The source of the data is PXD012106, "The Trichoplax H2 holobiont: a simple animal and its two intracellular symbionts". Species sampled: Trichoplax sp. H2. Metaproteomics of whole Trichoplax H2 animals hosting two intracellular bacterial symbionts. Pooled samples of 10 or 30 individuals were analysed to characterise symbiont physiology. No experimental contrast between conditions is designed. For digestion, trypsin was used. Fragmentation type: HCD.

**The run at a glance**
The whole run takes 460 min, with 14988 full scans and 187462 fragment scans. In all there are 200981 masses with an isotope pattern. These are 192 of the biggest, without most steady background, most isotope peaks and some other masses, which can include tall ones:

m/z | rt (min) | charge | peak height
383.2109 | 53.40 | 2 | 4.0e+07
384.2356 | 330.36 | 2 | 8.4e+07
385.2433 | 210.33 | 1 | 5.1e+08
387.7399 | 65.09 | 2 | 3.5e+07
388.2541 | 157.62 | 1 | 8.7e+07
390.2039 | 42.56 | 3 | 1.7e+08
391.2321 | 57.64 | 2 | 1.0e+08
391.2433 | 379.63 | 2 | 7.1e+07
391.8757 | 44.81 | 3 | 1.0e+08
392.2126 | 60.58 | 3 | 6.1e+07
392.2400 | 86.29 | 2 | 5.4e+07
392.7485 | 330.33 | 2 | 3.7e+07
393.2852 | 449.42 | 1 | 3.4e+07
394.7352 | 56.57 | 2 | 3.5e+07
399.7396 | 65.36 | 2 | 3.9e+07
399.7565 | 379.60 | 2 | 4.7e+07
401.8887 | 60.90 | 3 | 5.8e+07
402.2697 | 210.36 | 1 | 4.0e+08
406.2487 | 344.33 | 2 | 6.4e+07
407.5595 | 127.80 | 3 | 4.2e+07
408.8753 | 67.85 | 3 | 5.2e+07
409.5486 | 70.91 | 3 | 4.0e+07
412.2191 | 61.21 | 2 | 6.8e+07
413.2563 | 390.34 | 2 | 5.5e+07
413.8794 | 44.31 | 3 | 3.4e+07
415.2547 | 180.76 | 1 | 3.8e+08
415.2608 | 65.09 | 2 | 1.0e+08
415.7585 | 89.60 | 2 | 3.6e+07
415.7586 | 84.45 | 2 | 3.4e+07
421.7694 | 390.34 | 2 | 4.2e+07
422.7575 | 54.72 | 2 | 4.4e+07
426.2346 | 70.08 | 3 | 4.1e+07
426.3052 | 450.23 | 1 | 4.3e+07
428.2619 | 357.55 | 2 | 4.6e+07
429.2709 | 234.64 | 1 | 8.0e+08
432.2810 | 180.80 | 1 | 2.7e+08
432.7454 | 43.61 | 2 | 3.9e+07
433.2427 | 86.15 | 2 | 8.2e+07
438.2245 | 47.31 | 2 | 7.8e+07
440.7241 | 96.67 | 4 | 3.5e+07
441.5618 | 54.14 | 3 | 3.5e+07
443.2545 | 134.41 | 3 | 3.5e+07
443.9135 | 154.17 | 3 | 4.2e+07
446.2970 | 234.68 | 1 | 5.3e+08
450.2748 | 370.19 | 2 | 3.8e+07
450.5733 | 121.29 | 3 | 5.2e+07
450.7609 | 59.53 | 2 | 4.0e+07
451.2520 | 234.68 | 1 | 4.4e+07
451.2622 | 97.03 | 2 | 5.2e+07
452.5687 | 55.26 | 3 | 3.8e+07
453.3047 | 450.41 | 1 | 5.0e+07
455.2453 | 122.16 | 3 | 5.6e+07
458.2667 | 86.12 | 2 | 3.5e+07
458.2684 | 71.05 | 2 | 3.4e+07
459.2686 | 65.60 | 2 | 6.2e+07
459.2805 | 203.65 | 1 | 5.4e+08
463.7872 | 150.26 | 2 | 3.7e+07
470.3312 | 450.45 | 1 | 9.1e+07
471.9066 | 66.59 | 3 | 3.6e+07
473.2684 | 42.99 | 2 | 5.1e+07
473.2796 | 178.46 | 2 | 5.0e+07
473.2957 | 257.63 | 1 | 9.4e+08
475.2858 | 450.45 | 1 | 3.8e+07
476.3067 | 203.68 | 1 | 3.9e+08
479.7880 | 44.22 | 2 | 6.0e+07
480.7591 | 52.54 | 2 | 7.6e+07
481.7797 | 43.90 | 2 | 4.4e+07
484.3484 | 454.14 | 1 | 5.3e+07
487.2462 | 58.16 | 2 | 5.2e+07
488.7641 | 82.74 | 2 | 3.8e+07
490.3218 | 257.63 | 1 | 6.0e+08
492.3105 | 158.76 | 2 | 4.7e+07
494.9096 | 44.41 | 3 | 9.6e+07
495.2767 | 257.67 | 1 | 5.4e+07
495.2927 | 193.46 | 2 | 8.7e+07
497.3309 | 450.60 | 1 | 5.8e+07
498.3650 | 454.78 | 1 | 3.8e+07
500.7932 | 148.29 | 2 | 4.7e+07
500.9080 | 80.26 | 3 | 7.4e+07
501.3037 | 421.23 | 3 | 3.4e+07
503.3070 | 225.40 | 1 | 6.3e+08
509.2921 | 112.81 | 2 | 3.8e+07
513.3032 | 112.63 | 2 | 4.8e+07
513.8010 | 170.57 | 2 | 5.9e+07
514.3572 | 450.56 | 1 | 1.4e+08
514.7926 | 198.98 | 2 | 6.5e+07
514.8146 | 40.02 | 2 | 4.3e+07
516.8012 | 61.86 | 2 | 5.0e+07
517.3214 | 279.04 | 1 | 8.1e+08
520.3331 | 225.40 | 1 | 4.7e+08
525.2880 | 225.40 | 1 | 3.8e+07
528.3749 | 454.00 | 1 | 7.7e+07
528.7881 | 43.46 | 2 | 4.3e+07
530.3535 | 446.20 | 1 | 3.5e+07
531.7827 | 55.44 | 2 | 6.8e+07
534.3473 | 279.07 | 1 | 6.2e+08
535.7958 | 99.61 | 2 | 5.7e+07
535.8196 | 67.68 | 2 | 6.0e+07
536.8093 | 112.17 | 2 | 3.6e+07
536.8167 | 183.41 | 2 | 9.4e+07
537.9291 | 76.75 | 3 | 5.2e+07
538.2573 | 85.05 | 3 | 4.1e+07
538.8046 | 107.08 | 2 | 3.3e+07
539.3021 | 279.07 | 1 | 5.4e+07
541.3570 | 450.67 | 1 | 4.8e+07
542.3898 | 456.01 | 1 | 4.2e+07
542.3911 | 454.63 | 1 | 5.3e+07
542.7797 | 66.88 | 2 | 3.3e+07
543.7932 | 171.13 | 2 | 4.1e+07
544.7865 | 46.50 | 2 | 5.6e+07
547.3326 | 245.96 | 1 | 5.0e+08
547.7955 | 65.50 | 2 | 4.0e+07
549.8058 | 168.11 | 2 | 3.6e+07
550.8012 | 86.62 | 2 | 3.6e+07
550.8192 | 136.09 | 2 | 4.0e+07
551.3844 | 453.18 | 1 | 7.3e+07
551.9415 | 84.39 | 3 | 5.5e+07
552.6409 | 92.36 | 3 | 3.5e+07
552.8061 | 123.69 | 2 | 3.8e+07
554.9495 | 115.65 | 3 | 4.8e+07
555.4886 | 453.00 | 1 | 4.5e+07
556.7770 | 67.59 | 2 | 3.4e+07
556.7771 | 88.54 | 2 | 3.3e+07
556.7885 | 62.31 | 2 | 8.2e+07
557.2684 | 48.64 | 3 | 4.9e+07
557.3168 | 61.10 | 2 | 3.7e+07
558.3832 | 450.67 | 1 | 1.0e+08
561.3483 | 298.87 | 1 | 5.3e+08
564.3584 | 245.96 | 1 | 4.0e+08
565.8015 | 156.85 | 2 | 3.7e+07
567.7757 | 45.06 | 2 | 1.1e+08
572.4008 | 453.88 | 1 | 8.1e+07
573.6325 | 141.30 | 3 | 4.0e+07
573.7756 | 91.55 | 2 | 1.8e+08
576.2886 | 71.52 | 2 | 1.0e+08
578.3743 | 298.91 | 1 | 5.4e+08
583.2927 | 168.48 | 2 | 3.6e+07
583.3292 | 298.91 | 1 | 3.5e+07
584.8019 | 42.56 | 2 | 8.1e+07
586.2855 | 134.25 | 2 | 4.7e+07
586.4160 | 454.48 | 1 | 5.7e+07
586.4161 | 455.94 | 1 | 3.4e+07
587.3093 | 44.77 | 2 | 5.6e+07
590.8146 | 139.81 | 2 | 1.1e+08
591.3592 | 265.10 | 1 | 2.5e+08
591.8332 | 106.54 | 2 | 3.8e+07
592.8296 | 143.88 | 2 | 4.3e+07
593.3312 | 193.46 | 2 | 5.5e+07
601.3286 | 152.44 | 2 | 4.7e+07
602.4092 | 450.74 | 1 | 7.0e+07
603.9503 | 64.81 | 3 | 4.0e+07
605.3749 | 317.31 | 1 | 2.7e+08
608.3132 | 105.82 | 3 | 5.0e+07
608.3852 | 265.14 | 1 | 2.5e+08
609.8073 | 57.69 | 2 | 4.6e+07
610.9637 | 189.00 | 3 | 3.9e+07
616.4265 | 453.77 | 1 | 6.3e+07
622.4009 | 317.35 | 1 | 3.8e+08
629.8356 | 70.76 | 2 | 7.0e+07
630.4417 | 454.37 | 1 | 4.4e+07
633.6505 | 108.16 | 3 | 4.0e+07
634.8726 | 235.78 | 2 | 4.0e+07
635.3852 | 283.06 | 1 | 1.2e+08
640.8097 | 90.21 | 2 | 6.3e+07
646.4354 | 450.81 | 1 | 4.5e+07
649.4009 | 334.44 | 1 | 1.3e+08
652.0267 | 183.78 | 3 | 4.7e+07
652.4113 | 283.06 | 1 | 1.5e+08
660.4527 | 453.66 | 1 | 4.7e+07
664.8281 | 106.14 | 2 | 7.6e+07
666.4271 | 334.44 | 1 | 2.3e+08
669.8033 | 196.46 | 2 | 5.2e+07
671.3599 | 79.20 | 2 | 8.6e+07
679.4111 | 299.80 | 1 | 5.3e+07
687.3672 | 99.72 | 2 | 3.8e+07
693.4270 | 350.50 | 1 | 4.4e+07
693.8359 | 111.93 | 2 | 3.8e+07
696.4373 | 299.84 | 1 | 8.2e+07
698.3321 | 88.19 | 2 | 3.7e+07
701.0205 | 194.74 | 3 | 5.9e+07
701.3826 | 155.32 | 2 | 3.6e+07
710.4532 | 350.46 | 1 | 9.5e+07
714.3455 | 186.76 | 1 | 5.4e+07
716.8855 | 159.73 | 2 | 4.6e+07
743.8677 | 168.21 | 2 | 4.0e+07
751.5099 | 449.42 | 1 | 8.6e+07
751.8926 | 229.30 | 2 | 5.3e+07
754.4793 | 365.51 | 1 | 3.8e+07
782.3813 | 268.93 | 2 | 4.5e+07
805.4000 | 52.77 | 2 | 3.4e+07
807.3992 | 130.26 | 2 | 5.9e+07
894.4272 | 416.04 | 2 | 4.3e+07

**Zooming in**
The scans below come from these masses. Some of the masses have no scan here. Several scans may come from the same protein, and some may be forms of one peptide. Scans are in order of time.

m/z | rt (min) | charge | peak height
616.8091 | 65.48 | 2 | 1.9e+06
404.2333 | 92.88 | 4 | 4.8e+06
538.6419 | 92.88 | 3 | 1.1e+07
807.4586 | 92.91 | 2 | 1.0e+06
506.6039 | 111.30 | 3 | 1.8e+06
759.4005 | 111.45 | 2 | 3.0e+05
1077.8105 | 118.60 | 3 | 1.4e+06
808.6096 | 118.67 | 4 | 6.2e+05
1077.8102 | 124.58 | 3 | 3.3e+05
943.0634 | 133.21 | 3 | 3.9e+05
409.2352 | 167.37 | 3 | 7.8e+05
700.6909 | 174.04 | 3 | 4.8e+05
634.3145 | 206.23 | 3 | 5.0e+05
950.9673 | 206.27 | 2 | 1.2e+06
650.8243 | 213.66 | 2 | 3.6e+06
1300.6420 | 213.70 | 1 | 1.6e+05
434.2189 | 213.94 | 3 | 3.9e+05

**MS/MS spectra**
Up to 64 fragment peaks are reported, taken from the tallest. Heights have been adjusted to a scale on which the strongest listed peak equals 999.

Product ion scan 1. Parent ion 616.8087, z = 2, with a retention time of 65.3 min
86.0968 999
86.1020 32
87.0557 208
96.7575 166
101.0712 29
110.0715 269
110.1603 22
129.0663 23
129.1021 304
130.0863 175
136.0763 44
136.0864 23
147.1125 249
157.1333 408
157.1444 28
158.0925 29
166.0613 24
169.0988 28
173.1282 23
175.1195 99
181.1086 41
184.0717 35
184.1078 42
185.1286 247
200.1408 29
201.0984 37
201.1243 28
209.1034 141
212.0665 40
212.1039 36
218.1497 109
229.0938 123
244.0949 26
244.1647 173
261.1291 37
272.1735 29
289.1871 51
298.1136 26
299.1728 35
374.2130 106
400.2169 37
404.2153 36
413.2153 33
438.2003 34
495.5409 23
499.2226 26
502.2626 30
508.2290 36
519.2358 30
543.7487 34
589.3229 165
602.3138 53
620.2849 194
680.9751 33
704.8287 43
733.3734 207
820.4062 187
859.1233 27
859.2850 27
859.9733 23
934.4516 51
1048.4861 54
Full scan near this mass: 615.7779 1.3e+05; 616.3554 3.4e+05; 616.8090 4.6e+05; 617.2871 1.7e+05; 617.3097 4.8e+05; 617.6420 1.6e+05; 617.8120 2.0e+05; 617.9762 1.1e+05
Suggested sequence: LANNSLTDDAAK
How sure: 0.99
Source protein: AB hydrolase-1 domain-containing protein (TRIADDRAFT_56446, B3RY59, Trichoplax adhaerens)
Assigned peaks: 86.0968 imm L/I; 157.1333 a2; 129.1021 y1-18; 147.1125 y1; 185.1286 b2; 87.0557 imm N; 733.3734 y7; 620.2849 y6; 820.4062 y8; 130.0863 y1-17; 229.0938 internal NN; 218.1497 y2; 1048.4861 y10; 934.4516 y9; 289.1871 y3; 201.0984 internal NN-28; 404.2153 y4; 299.1728 b3; 413.2153 b4; 519.2358 y5; 200.1408 y2-18; 201.1243 y2-17

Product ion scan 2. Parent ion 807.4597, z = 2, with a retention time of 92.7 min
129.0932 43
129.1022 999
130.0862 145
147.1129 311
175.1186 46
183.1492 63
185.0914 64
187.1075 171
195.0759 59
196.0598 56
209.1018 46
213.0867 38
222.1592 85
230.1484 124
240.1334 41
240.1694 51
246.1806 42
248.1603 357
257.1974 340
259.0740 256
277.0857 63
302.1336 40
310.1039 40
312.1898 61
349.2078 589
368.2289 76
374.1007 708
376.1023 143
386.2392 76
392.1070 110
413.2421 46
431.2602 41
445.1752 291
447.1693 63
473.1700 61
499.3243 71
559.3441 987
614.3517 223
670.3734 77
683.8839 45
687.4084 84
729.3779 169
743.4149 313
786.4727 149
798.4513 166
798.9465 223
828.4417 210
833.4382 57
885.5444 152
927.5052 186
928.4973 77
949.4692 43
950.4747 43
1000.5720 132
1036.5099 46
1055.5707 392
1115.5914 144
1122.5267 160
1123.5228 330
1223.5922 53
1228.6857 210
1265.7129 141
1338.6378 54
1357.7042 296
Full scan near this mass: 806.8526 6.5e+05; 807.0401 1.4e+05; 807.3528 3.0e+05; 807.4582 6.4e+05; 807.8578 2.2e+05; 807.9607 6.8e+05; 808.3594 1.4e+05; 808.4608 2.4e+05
Suggested sequence: KKELDDVVQPITTK
How sure: 0.99
Source protein: Endoplasmic reticulum chaperone BIP (TRIADDRAFT_63625, B3RNC0, Trichoplax adhaerens)
Assigned peaks: 129.1022 y1-18; 559.3441 y5; 349.2078 y3; 1055.5707 b9; 248.1603 y2; 257.1974 b2; 743.4149 y13^2; 147.1129 y1; 1357.7042 y12; 798.9465 p-17^2; 614.3517 b5; 1228.6857 y11; 828.4417 b7; 927.5052 b8; 729.3779 b6; 798.4513 p-18^2; 885.5444 y8; 786.4727 y7; 130.0862 y1-17; 1115.5914 y10; 1265.7129 b11; 1000.5720 y9; 230.1484 y2-18; 687.4084 y6; 670.3734 y6-17; 386.2392 b3; 368.2289 b3-18; 499.3243 b4; 312.1898 internal PIT; 240.1694 b2-17; 413.2421 internal PITT; 683.8839 b12^2

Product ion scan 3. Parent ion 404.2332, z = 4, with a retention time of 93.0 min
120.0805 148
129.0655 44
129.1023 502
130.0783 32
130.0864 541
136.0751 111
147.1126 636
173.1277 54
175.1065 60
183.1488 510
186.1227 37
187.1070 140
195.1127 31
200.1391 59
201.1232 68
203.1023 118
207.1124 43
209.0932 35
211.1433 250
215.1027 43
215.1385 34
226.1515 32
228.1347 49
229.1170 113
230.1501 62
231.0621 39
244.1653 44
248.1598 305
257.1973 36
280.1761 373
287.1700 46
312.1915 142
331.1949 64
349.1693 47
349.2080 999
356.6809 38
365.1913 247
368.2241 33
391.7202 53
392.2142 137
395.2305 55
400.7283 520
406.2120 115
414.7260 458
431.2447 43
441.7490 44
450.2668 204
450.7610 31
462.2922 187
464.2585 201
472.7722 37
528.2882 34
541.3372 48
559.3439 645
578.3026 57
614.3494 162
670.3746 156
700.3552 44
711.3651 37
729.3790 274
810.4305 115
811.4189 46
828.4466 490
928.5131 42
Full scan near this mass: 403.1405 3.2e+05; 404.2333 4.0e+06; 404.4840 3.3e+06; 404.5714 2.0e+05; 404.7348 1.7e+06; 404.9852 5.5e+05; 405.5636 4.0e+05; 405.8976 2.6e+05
The same neutral mass as scan 2, at another charge and at about the same time. Recurring here: that scan's b2, b5, b6, b7, y1, y2, y3 and y5.
Suggested sequence: KKELDDVVQPITTK
How sure: 0.99
Source protein: Endoplasmic reticulum chaperone BIP (TRIADDRAFT_63625, B3RNC0, Trichoplax adhaerens)
Assigned peaks: 349.2080 y3; 559.3439 y5; 147.1126 y1; 130.0864 y1-17; 183.1488 internal PI-28; 129.1023 b2^2; 828.4466 b7; 414.7260 b7^2; 280.1761 y5^2; 248.1598 y2; 729.3790 b6; 211.1433 internal PI; 365.1913 b6^2; 464.2585 b8^2; 462.2922 y4; 614.3494 b5; 670.3746 y6-17; 312.1915 internal PIT; 187.1070 internal DV-28; 203.1023 internal TT; 406.2120 b7-17^2; 810.4305 b7-18; 229.1170 internal LD; 201.1232 internal LD-28; 331.1949 y3-18; 230.1501 y2-18; 175.1065 y3^2; 200.1391 internal VQ-28; 228.1347 internal VQ; 541.3372 y5-18; 811.4189 b7-17; 215.1027 internal DV; 231.0621 internal DD; 356.6809 b6-17^2; 711.3651 b6-18; 257.1973 b2; 528.2882 b9^2; 215.1385 internal IT; 368.2241 b3-18

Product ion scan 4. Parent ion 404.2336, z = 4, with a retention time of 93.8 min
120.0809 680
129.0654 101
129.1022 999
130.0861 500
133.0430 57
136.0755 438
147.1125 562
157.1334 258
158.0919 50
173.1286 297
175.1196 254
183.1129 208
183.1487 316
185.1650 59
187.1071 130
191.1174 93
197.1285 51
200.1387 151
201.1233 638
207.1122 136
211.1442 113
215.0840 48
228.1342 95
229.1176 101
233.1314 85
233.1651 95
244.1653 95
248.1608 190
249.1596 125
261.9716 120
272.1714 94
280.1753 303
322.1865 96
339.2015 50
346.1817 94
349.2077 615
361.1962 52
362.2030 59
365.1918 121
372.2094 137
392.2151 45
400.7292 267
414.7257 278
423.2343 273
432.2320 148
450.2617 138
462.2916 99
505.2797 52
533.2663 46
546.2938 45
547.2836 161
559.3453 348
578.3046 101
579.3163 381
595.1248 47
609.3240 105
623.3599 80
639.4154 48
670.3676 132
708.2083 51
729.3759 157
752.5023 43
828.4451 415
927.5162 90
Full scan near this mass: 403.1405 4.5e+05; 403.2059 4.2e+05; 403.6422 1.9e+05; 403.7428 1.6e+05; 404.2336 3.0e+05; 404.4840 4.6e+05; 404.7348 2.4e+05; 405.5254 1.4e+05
The same neutral mass as scan 2, at another charge. Shared peaks include that scan's b6, b7, b8, y1, y2, y3 and y5.
Suggested sequence: KKELDDVVQPITTK
How sure: 0.99
Source protein: Endoplasmic reticulum chaperone BIP (TRIADDRAFT_63625, B3RNC0, Trichoplax adhaerens)
Assigned peaks: 129.1022 b2^2; 349.2077 y3; 147.1125 y1; 130.0861 y1-17; 828.4451 b7; 559.3453 y5; 280.1753 y5^2; 414.7257 b7^2; 248.1608 y2; 729.3759 b6; 372.2094 y13^4; 365.1918 b6^2; 462.2916 y4; 927.5162 b8; 339.2015 internal QPI

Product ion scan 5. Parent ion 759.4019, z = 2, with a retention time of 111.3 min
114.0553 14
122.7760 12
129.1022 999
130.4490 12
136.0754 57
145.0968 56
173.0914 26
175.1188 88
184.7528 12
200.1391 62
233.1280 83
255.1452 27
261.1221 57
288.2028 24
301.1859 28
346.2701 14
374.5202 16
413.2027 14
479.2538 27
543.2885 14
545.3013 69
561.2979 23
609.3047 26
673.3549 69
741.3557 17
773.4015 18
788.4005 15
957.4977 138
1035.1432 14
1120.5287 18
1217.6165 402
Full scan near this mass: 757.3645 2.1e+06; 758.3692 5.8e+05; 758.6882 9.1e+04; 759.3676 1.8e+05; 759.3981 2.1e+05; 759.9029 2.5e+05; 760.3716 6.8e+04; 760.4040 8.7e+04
Suggested sequence: TAKPYPSIDAAVER
How sure: 0.90
Source protein: AB hydrolase-1 domain-containing protein (TRIADDRAFT_56446, B3RY59, Trichoplax adhaerens)
Assigned peaks: 1217.6165 y11; 957.4977 y9; 175.1188 y1; 233.1280 internal PY-28; 545.3013 y5; 673.3549 y12^2; 200.1391 internal AK; 261.1221 internal PY; 136.0754 imm Y; 145.0968 a2; 301.1859 b3; 479.2538 y9^2; 173.0914 b2; 609.3047 y11^2; 561.2979 b5; 773.4015 y7; 413.2027 internal PSID; 543.2885 b5-18

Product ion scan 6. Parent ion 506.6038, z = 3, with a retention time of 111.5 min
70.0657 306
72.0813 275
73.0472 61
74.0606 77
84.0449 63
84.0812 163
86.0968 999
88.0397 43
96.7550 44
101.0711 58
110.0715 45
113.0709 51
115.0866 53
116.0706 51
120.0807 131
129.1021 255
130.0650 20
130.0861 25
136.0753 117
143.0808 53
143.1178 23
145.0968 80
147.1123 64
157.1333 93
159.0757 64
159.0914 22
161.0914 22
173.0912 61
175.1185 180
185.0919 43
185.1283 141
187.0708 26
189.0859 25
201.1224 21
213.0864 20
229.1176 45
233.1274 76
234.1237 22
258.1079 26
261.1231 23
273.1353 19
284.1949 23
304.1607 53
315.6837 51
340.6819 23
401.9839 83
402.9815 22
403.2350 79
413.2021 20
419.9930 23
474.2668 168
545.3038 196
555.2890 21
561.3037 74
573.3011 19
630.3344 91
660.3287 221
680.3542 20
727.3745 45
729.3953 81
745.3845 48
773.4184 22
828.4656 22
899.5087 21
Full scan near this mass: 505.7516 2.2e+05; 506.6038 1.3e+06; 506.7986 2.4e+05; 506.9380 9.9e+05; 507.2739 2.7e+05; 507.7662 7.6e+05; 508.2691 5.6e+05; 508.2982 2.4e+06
The same neutral mass as scan 5, in a different charge state and at about the same time. Shared peaks include scan 5's b2, b5, y1, y5 and y7.
Suggested sequence: TAKPYPSIDAAVER
How sure: 0.99
Source protein: AB hydrolase-1 domain-containing protein (TRIADDRAFT_56446, B3RY59, Trichoplax adhaerens)
Assigned peaks: 86.0968 imm L/I; 70.0657 imm P; 72.0813 imm V; 660.3287 y6; 545.3038 y5; 175.1185 y1; 474.2668 y4; 84.0812 imm K-17; 136.0753 imm Y; 145.0968 a2; 403.2350 y3; 74.0606 a1; 233.1274 internal PY-28; 561.3037 b5; 159.0757 internal DA-28; 84.0449 imm E-18; 173.0912 b2; 115.0866 internal AA-28; 304.1607 y2; 143.0808 internal AA; 745.3845 b7; 727.3745 b7-18; 229.1176 internal ID; 185.0919 internal PS; 88.0397 imm D; 187.0708 internal DA; 258.1079 internal DAA; 261.1231 internal PY; 773.4184 y7; 201.1224 internal SI; 413.2021 internal PSID

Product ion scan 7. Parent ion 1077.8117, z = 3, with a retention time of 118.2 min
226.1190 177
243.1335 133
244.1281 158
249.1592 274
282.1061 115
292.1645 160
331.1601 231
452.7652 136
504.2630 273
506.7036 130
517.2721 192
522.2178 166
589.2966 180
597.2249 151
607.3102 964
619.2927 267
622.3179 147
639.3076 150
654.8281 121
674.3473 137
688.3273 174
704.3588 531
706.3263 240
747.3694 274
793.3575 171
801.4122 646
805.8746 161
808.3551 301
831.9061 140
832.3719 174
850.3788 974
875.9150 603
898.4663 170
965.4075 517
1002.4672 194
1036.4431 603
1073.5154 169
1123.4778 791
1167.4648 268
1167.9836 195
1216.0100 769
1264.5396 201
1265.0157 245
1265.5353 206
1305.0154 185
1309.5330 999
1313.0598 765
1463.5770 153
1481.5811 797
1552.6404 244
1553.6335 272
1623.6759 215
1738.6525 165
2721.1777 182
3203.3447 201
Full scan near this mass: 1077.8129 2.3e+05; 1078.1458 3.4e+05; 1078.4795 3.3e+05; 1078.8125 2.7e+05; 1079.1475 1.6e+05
Suggested sequence: LYKDSPPPPQGQNADAAGDGESADGSSDKDEL
How sure: 0.99
Source protein: Endoplasmic reticulum chaperone BIP (TRIADDRAFT_63625, B3RNC0, Trichoplax adhaerens)
Assigned peaks: 1309.5330 y13; 850.3788 y8; 607.3102 b5; 1481.5811 y15; 1123.4778 y11; 1216.0100 y25^2; 1313.0598 y27^2; 801.4122 b7; 875.9150 b17^2; 1036.4431 y10; 704.3588 b6; 965.4075 y9; 249.1592 a2; 747.3694 b14^2; 504.2630 y4; 1553.6335 y16 iso1; 1167.4648 y24^2; 619.2927 y5; 1552.6404 y16; 706.3263 y6; 331.1601 internal KDS; 1623.6759 y17; 1264.5396 y26^2; 589.2966 b5-18; 226.1190 internal PQ; 832.3719 y8-18; 688.3273 y6-18; 793.3575 y7; 898.4663 b8; 292.1645 internal YK; 244.1281 y4-17^2; 1463.5770 y15-18; 831.9061 b16-17^2; 243.1335 y2-18; 654.8281 b12^2

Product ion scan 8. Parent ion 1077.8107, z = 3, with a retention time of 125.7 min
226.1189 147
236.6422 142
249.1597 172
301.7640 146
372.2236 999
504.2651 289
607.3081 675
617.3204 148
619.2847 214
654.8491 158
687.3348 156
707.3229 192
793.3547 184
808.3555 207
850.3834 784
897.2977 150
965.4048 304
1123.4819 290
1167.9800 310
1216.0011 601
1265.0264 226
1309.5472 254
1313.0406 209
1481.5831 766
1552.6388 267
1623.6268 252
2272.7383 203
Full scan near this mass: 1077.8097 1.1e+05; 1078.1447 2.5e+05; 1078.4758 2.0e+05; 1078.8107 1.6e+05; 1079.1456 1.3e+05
The same precursor as scan 7, but 7 min later. Shared peaks include scan 7's y8, y9, y11, y13, y15, y16, y25^2 and y27^2.
Suggested sequence: LYKDSPPPPQGQNADAAGDGESADGSSDKDEL
How sure: 0.90
Source protein: Endoplasmic reticulum chaperone BIP (TRIADDRAFT_63625, B3RNC0, Trichoplax adhaerens)
Assigned peaks: 850.3834 y8; 1481.5831 y15; 607.3081 b5; 1216.0011 y25^2; 965.4048 y9; 1123.4819 y11; 504.2651 y4; 1552.6388 y16; 1309.5472 y13; 619.2847 y5; 1313.0406 y27^2; 793.3547 y7; 249.1597 a2; 687.3348 b6-17; 226.1189 internal PQ

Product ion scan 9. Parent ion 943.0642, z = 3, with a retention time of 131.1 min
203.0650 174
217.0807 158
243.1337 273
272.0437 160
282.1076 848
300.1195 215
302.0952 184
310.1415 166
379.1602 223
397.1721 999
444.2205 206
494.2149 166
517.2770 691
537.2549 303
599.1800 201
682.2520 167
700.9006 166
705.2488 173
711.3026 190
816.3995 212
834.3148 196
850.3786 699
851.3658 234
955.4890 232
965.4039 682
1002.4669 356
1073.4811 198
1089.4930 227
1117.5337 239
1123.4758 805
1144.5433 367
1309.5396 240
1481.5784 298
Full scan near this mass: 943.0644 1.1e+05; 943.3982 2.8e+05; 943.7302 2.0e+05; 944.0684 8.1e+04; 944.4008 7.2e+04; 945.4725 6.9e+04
Relative to scan 8, the neutral mass is about 404.24 Da lighter. Recurring here: that scan's y8, y9, y11, y13 and y15. Shifted by that mass: that scan's b5 to 203.0650 (b2 here).
Suggested sequence: DSPPPPQGQNADAAGDGESADGSSDKDEL
How sure: 0.90
Source protein: Endoplasmic reticulum chaperone BIP (TRIADDRAFT_63625, B3RNC0, Trichoplax adhaerens)
Assigned peaks: 397.1721 b4; 282.1076 b3-18; 1123.4758 y11; 850.3786 y8; 517.2770 internal PPPPQ; 965.4039 y9; 1481.5784 y15; 243.1337 y2-18; 1309.5396 y13; 1089.4930 b11; 379.1602 b4-18; 300.1195 b3; 302.0952 internal DGE; 203.0650 b2; 217.0807 internal ES

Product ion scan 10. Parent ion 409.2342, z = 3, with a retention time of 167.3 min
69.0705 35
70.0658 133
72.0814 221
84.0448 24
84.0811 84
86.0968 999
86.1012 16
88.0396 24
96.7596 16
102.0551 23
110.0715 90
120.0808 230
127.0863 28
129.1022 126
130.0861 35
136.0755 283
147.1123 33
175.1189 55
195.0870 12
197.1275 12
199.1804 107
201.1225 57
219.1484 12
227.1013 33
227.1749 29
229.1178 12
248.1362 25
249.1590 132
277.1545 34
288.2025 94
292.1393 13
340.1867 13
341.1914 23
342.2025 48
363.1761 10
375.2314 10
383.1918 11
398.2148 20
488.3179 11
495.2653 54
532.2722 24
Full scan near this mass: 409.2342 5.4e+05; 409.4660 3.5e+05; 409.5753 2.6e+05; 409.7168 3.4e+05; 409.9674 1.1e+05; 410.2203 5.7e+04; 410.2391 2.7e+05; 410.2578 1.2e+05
Suggested sequence: YIILDLPGHGK
How sure: 0.35
Source protein: AB hydrolase-1 domain-containing protein (TRIADDRAFT_56446, B3RY59, Trichoplax adhaerens), if the peptide is right
Assigned peaks: 86.0968 imm L/I; 136.0755 imm Y; 70.0658 imm P; 249.1590 a2; 129.1022 y1-18; 199.1804 internal II-28; 110.0715 imm H; 84.0811 imm K-17; 201.1225 internal LD-28; 495.2653 y5; 342.2025 internal ILD; 130.0861 y1-17; 277.1545 b2; 147.1123 y1; 227.1749 internal II; 248.1362 y5^2; 88.0396 imm D; 341.1914 y3; 398.2148 y4; 292.1393 internal PGH; 195.0870 internal GH; 229.1178 internal LD; 383.1918 internal DLPG

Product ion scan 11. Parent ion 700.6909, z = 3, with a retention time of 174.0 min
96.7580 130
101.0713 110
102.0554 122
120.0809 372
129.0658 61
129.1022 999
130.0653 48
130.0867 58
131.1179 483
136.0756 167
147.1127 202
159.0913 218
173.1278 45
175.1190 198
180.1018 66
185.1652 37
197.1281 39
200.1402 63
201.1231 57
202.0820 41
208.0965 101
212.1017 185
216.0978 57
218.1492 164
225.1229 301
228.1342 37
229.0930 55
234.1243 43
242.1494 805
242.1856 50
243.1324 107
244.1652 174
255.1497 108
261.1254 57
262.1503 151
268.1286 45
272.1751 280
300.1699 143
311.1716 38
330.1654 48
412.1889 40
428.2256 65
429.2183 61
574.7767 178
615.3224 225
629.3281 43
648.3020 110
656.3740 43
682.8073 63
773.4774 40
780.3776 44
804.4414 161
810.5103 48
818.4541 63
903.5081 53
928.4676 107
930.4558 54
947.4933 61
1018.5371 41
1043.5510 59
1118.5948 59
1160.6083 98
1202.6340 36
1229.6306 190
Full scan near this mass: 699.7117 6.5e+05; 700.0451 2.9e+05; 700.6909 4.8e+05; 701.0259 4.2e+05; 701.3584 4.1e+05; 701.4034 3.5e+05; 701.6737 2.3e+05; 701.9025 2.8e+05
Suggested sequence: IQWLESNPNAETEELKAK
How sure: 0.99
Source protein: Endoplasmic reticulum chaperone BIP (TRIADDRAFT_63625, B3RNC0, Trichoplax adhaerens)
Assigned peaks: 129.1022 y1-18; 242.1494 b2; 225.1229 b2-17; 615.3224 y11^2; 159.0913 imm W; 147.1127 y1; 1229.6306 y11; 218.1492 y2; 102.0554 imm E; 101.0713 imm Q; 428.2256 b3; 818.4541 y7; 200.1402 y2-18; 947.4933 y8; 130.0867 y1-17; 201.1231 y2-17; 330.1654 internal LES; 780.3776 y14^2; 1018.5371 y9

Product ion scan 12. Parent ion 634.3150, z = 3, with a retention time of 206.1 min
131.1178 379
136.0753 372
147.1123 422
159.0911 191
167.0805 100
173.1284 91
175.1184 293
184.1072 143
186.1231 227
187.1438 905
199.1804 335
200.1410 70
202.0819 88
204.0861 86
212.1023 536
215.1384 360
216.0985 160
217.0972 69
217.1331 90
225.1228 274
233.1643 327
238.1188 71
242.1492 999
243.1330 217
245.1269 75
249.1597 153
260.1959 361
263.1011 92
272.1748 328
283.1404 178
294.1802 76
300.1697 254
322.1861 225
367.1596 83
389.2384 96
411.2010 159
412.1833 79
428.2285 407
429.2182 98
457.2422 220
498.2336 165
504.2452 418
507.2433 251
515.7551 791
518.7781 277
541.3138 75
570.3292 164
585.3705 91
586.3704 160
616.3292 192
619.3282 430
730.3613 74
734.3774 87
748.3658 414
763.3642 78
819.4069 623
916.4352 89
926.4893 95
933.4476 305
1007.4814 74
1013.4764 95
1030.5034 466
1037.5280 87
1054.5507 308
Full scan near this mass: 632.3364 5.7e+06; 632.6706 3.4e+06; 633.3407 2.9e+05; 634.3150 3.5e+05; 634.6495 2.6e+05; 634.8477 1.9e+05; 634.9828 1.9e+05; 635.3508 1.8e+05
Against scan 11, this peptide measures about 199.13 Da lighter. Recurring here: that scan's b2, b3 and y1. Shifted by that mass, divided by the ion's charge: that scan's y7 to 619.3282 (y5 here), y8 to 748.3658 (y6 here), y9 to 819.4069 (y7 here), y11 to 1030.5034 (y9 here), y11^2 to 515.7551 (y9^2 here).
Suggested sequence: IQWLESNPNAETEELK
How sure: 0.99
Source protein: Endoplasmic reticulum chaperone BIP (TRIADDRAFT_63625, B3RNC0, Trichoplax adhaerens)
Assigned peaks: 242.1492 b2; 515.7551 y9^2; 819.4069 y7; 212.1023 internal NP; 1030.5034 y9; 619.3282 y5; 147.1123 y1; 748.3658 y6; 428.2285 b3; 260.1959 y2; 215.1384 internal LE-28; 272.1748 internal WL-28; 933.4476 y8; 225.1228 b2-17; 300.1697 internal WL; 507.2433 y9-17^2; 243.1330 internal LE; 159.0911 imm W; 283.1404 internal PNA; 411.2010 b3-17; 184.1072 internal NP-28; 389.2384 y3; 1013.4764 y9-17; 202.0819 internal SN; 412.1833 internal PNAE; 541.3138 b4; 730.3613 y6-18

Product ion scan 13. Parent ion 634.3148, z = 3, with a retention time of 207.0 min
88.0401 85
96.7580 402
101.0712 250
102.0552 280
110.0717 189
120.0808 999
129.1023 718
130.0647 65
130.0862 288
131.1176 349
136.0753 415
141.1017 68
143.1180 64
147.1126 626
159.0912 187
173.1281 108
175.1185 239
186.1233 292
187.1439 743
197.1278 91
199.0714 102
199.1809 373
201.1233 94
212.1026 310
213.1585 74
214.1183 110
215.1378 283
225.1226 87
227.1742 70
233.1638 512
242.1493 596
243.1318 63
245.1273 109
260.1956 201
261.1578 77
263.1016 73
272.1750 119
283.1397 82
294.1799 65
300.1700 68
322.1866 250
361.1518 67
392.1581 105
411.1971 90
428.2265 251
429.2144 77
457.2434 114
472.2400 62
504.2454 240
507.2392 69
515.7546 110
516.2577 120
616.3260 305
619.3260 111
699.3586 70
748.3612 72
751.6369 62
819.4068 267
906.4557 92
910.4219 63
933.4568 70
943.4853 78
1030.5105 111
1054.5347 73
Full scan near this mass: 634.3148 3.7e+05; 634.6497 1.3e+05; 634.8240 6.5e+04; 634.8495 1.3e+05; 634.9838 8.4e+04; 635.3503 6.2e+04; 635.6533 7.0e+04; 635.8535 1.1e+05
The same precursor as scan 12. The peaks in common include scan 12's y1, y2, y5, y6, y7, y8, y9 and y9^2.
Suggested sequence: IQWLESNPNAETEELK
How sure: 0.99
Source protein: Endoplasmic reticulum chaperone BIP (TRIADDRAFT_63625, B3RNC0, Trichoplax adhaerens)
Assigned peaks: 129.1023 y1-18; 147.1126 y1; 242.1493 b2; 130.0862 y1-17; 102.0552 imm E; 819.4068 y7; 428.2265 b3; 101.0712 imm Q; 260.1956 y2; 159.0912 imm W; 516.2577 y9^2 iso1; 619.3260 y5; 1030.5105 y9; 515.7546 y9^2; 411.1971 b3-17; 225.1226 b2-17; 283.1397 internal PNA; 429.2144 internal WLE; 748.3612 y6; 933.4568 y8; 507.2392 y9-17^2

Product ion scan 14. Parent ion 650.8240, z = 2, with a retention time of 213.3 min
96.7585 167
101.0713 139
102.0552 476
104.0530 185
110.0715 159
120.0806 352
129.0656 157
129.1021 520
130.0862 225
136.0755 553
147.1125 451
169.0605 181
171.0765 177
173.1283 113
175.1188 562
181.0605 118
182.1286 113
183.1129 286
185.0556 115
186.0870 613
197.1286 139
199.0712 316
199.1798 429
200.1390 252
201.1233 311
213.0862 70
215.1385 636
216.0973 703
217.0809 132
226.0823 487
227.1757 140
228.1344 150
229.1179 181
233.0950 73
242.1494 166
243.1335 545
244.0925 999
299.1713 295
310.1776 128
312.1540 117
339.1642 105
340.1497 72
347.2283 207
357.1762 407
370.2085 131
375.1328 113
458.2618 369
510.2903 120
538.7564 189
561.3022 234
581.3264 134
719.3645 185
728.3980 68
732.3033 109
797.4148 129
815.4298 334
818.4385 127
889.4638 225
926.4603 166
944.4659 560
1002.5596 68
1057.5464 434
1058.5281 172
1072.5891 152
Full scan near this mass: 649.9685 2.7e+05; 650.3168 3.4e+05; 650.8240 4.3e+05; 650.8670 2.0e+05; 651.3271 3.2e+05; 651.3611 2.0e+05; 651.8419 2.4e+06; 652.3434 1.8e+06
Suggested sequence: NELESFAYSLK
How sure: 0.99
Source protein: Endoplasmic reticulum chaperone BIP (TRIADDRAFT_63625, B3RNC0, Trichoplax adhaerens)
Assigned peaks: 244.0925 b2; 216.0973 a2; 944.4659 y8; 136.0755 imm Y; 129.1021 y1-18; 226.0823 b2-18; 102.0552 imm E; 147.1125 y1; 1057.5464 y9; 357.1762 b3; 120.0806 imm F; 815.4298 y7; 130.0862 y1-17; 347.2283 y3; 926.4603 y8-18; 581.3264 y5; 797.4148 y7-18; 510.2903 y4; 339.1642 b3-18; 340.1497 b3-17; 728.3980 y6

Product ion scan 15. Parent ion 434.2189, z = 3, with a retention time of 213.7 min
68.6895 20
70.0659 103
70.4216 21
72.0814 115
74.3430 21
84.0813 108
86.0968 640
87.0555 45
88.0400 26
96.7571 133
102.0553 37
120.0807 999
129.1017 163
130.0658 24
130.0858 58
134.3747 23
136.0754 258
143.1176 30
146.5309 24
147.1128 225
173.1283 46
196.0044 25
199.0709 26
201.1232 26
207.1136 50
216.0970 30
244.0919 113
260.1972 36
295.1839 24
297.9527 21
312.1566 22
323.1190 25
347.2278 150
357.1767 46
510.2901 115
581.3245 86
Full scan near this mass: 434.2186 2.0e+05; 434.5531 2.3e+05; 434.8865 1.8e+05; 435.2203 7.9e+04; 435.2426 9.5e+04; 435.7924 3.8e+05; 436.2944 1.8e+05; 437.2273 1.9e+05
The same neutral mass as scan 14, at another charge and at about the same time. Recurring here: scan 14's b2, b3, y1, y3, y4 and y5.
Suggested sequence: NELESFAYSLK
How sure: 0.99
Source protein: Endoplasmic reticulum chaperone BIP (TRIADDRAFT_63625, B3RNC0, Trichoplax adhaerens)
Assigned peaks: 120.0807 imm F; 86.0968 imm L/I; 136.0754 imm Y; 147.1128 y1; 129.1017 y1-18; 347.2278 y3; 510.2901 y4; 244.0919 b2; 84.0813 imm K-17; 581.3245 y5; 130.0858 y1-17; 357.1767 b3; 173.1283 internal SL-28; 87.0555 a1; 102.0553 imm E; 260.1972 y2; 216.0970 a2; 201.1232 internal SL

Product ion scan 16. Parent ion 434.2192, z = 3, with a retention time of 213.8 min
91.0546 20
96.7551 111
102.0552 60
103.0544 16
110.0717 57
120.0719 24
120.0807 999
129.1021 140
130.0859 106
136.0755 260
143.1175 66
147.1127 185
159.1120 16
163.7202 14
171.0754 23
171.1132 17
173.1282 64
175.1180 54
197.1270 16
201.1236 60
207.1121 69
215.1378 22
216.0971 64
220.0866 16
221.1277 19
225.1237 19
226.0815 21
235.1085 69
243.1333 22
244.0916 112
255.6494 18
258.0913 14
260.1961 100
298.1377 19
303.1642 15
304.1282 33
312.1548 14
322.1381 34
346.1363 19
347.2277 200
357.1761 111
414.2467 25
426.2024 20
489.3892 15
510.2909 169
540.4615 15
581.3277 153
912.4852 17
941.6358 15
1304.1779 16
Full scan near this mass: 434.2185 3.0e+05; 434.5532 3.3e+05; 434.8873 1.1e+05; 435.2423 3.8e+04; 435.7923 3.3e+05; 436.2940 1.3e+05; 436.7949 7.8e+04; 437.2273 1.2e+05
Same precursor as scan 15 and at about the same time. The peaks in common include scan 15's b2, b3, y1, y2, y3, y4 and y5.
Suggested sequence: NELESFAYSLK
How sure: 0.99
Source protein: Endoplasmic reticulum chaperone BIP (TRIADDRAFT_63625, B3RNC0, Trichoplax adhaerens)
Assigned peaks: 120.0807 imm F; 136.0755 imm Y; 347.2277 y3; 147.1127 y1; 510.2909 y4; 581.3277 y5; 129.1021 y1-18; 244.0916 b2; 357.1761 b3; 130.0859 y1-17; 260.1961 y2; 207.1121 internal SF-28; 235.1085 internal SF; 216.0971 a2; 173.1282 internal SL-28; 102.0552 imm E; 201.1236 internal SL; 322.1381 internal AYS; 304.1282 internal AYS-18; 243.1333 internal EL; 215.1378 internal EL-28; 226.0815 b2-18; 225.1237 internal EL-18; 255.6494 y4^2

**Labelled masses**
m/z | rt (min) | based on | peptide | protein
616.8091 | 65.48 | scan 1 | LANNSLTDDAAK | AB hydrolase-1 domain-containing protein (B3RY59)
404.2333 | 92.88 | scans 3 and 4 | KKELDDVVQPITTK | Endoplasmic reticulum chaperone BIP (B3RNC0)
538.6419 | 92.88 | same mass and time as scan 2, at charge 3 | KKELDDVVQPITTK | Endoplasmic reticulum chaperone BIP (B3RNC0)
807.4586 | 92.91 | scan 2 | KKELDDVVQPITTK | Endoplasmic reticulum chaperone BIP (B3RNC0)
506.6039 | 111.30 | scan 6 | TAKPYPSIDAAVER | AB hydrolase-1 domain-containing protein (B3RY59)
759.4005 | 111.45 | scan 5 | TAKPYPSIDAAVER | AB hydrolase-1 domain-containing protein (B3RY59)
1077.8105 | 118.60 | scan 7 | LYKDSPPPPQGQNADAAGDGESADGSSDKDEL | Endoplasmic reticulum chaperone BIP (B3RNC0)
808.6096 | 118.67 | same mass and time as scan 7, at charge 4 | LYKDSPPPPQGQNADAAGDGESADGSSDKDEL | Endoplasmic reticulum chaperone BIP (B3RNC0)
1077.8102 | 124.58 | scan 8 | LYKDSPPPPQGQNADAAGDGESADGSSDKDEL | Endoplasmic reticulum chaperone BIP (B3RNC0)
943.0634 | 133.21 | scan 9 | DSPPPPQGQNADAAGDGESADGSSDKDEL | Endoplasmic reticulum chaperone BIP (B3RNC0)
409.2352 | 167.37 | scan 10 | YIILDLPGHGK (only a guess) | AB hydrolase-1 domain-containing protein (B3RY59), if the peptide is right
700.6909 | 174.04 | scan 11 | IQWLESNPNAETEELKAK | Endoplasmic reticulum chaperone BIP (B3RNC0)
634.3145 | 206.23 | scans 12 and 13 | IQWLESNPNAETEELK | Endoplasmic reticulum chaperone BIP (B3RNC0)
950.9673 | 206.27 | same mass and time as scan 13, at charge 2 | IQWLESNPNAETEELK | Endoplasmic reticulum chaperone BIP (B3RNC0)
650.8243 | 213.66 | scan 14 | NELESFAYSLK | Endoplasmic reticulum chaperone BIP (B3RNC0)
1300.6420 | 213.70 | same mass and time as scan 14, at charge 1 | NELESFAYSLK | Endoplasmic reticulum chaperone BIP (B3RNC0)
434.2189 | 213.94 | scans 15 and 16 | NELESFAYSLK | Endoplasmic reticulum chaperone BIP (B3RNC0)

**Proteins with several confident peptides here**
- Scans 1, 5 and 6: 2 peptides of AB hydrolase-1 domain-containing protein (TRIADDRAFT_56446, B3RY59, Trichoplax adhaerens). These scans cover residues 174-187 and 190-201 of its 314 residues. Scan 10 may belong here too.
- Scans 2, 3, 4, 7, 8, 9, 11, 12, 13, 14, 15 and 16: 6 peptides of Endoplasmic reticulum chaperone BIP (TRIADDRAFT_63625, B3RNC0, Trichoplax adhaerens). These scans cover residues 564-574 and 603-666 of its 666 residues.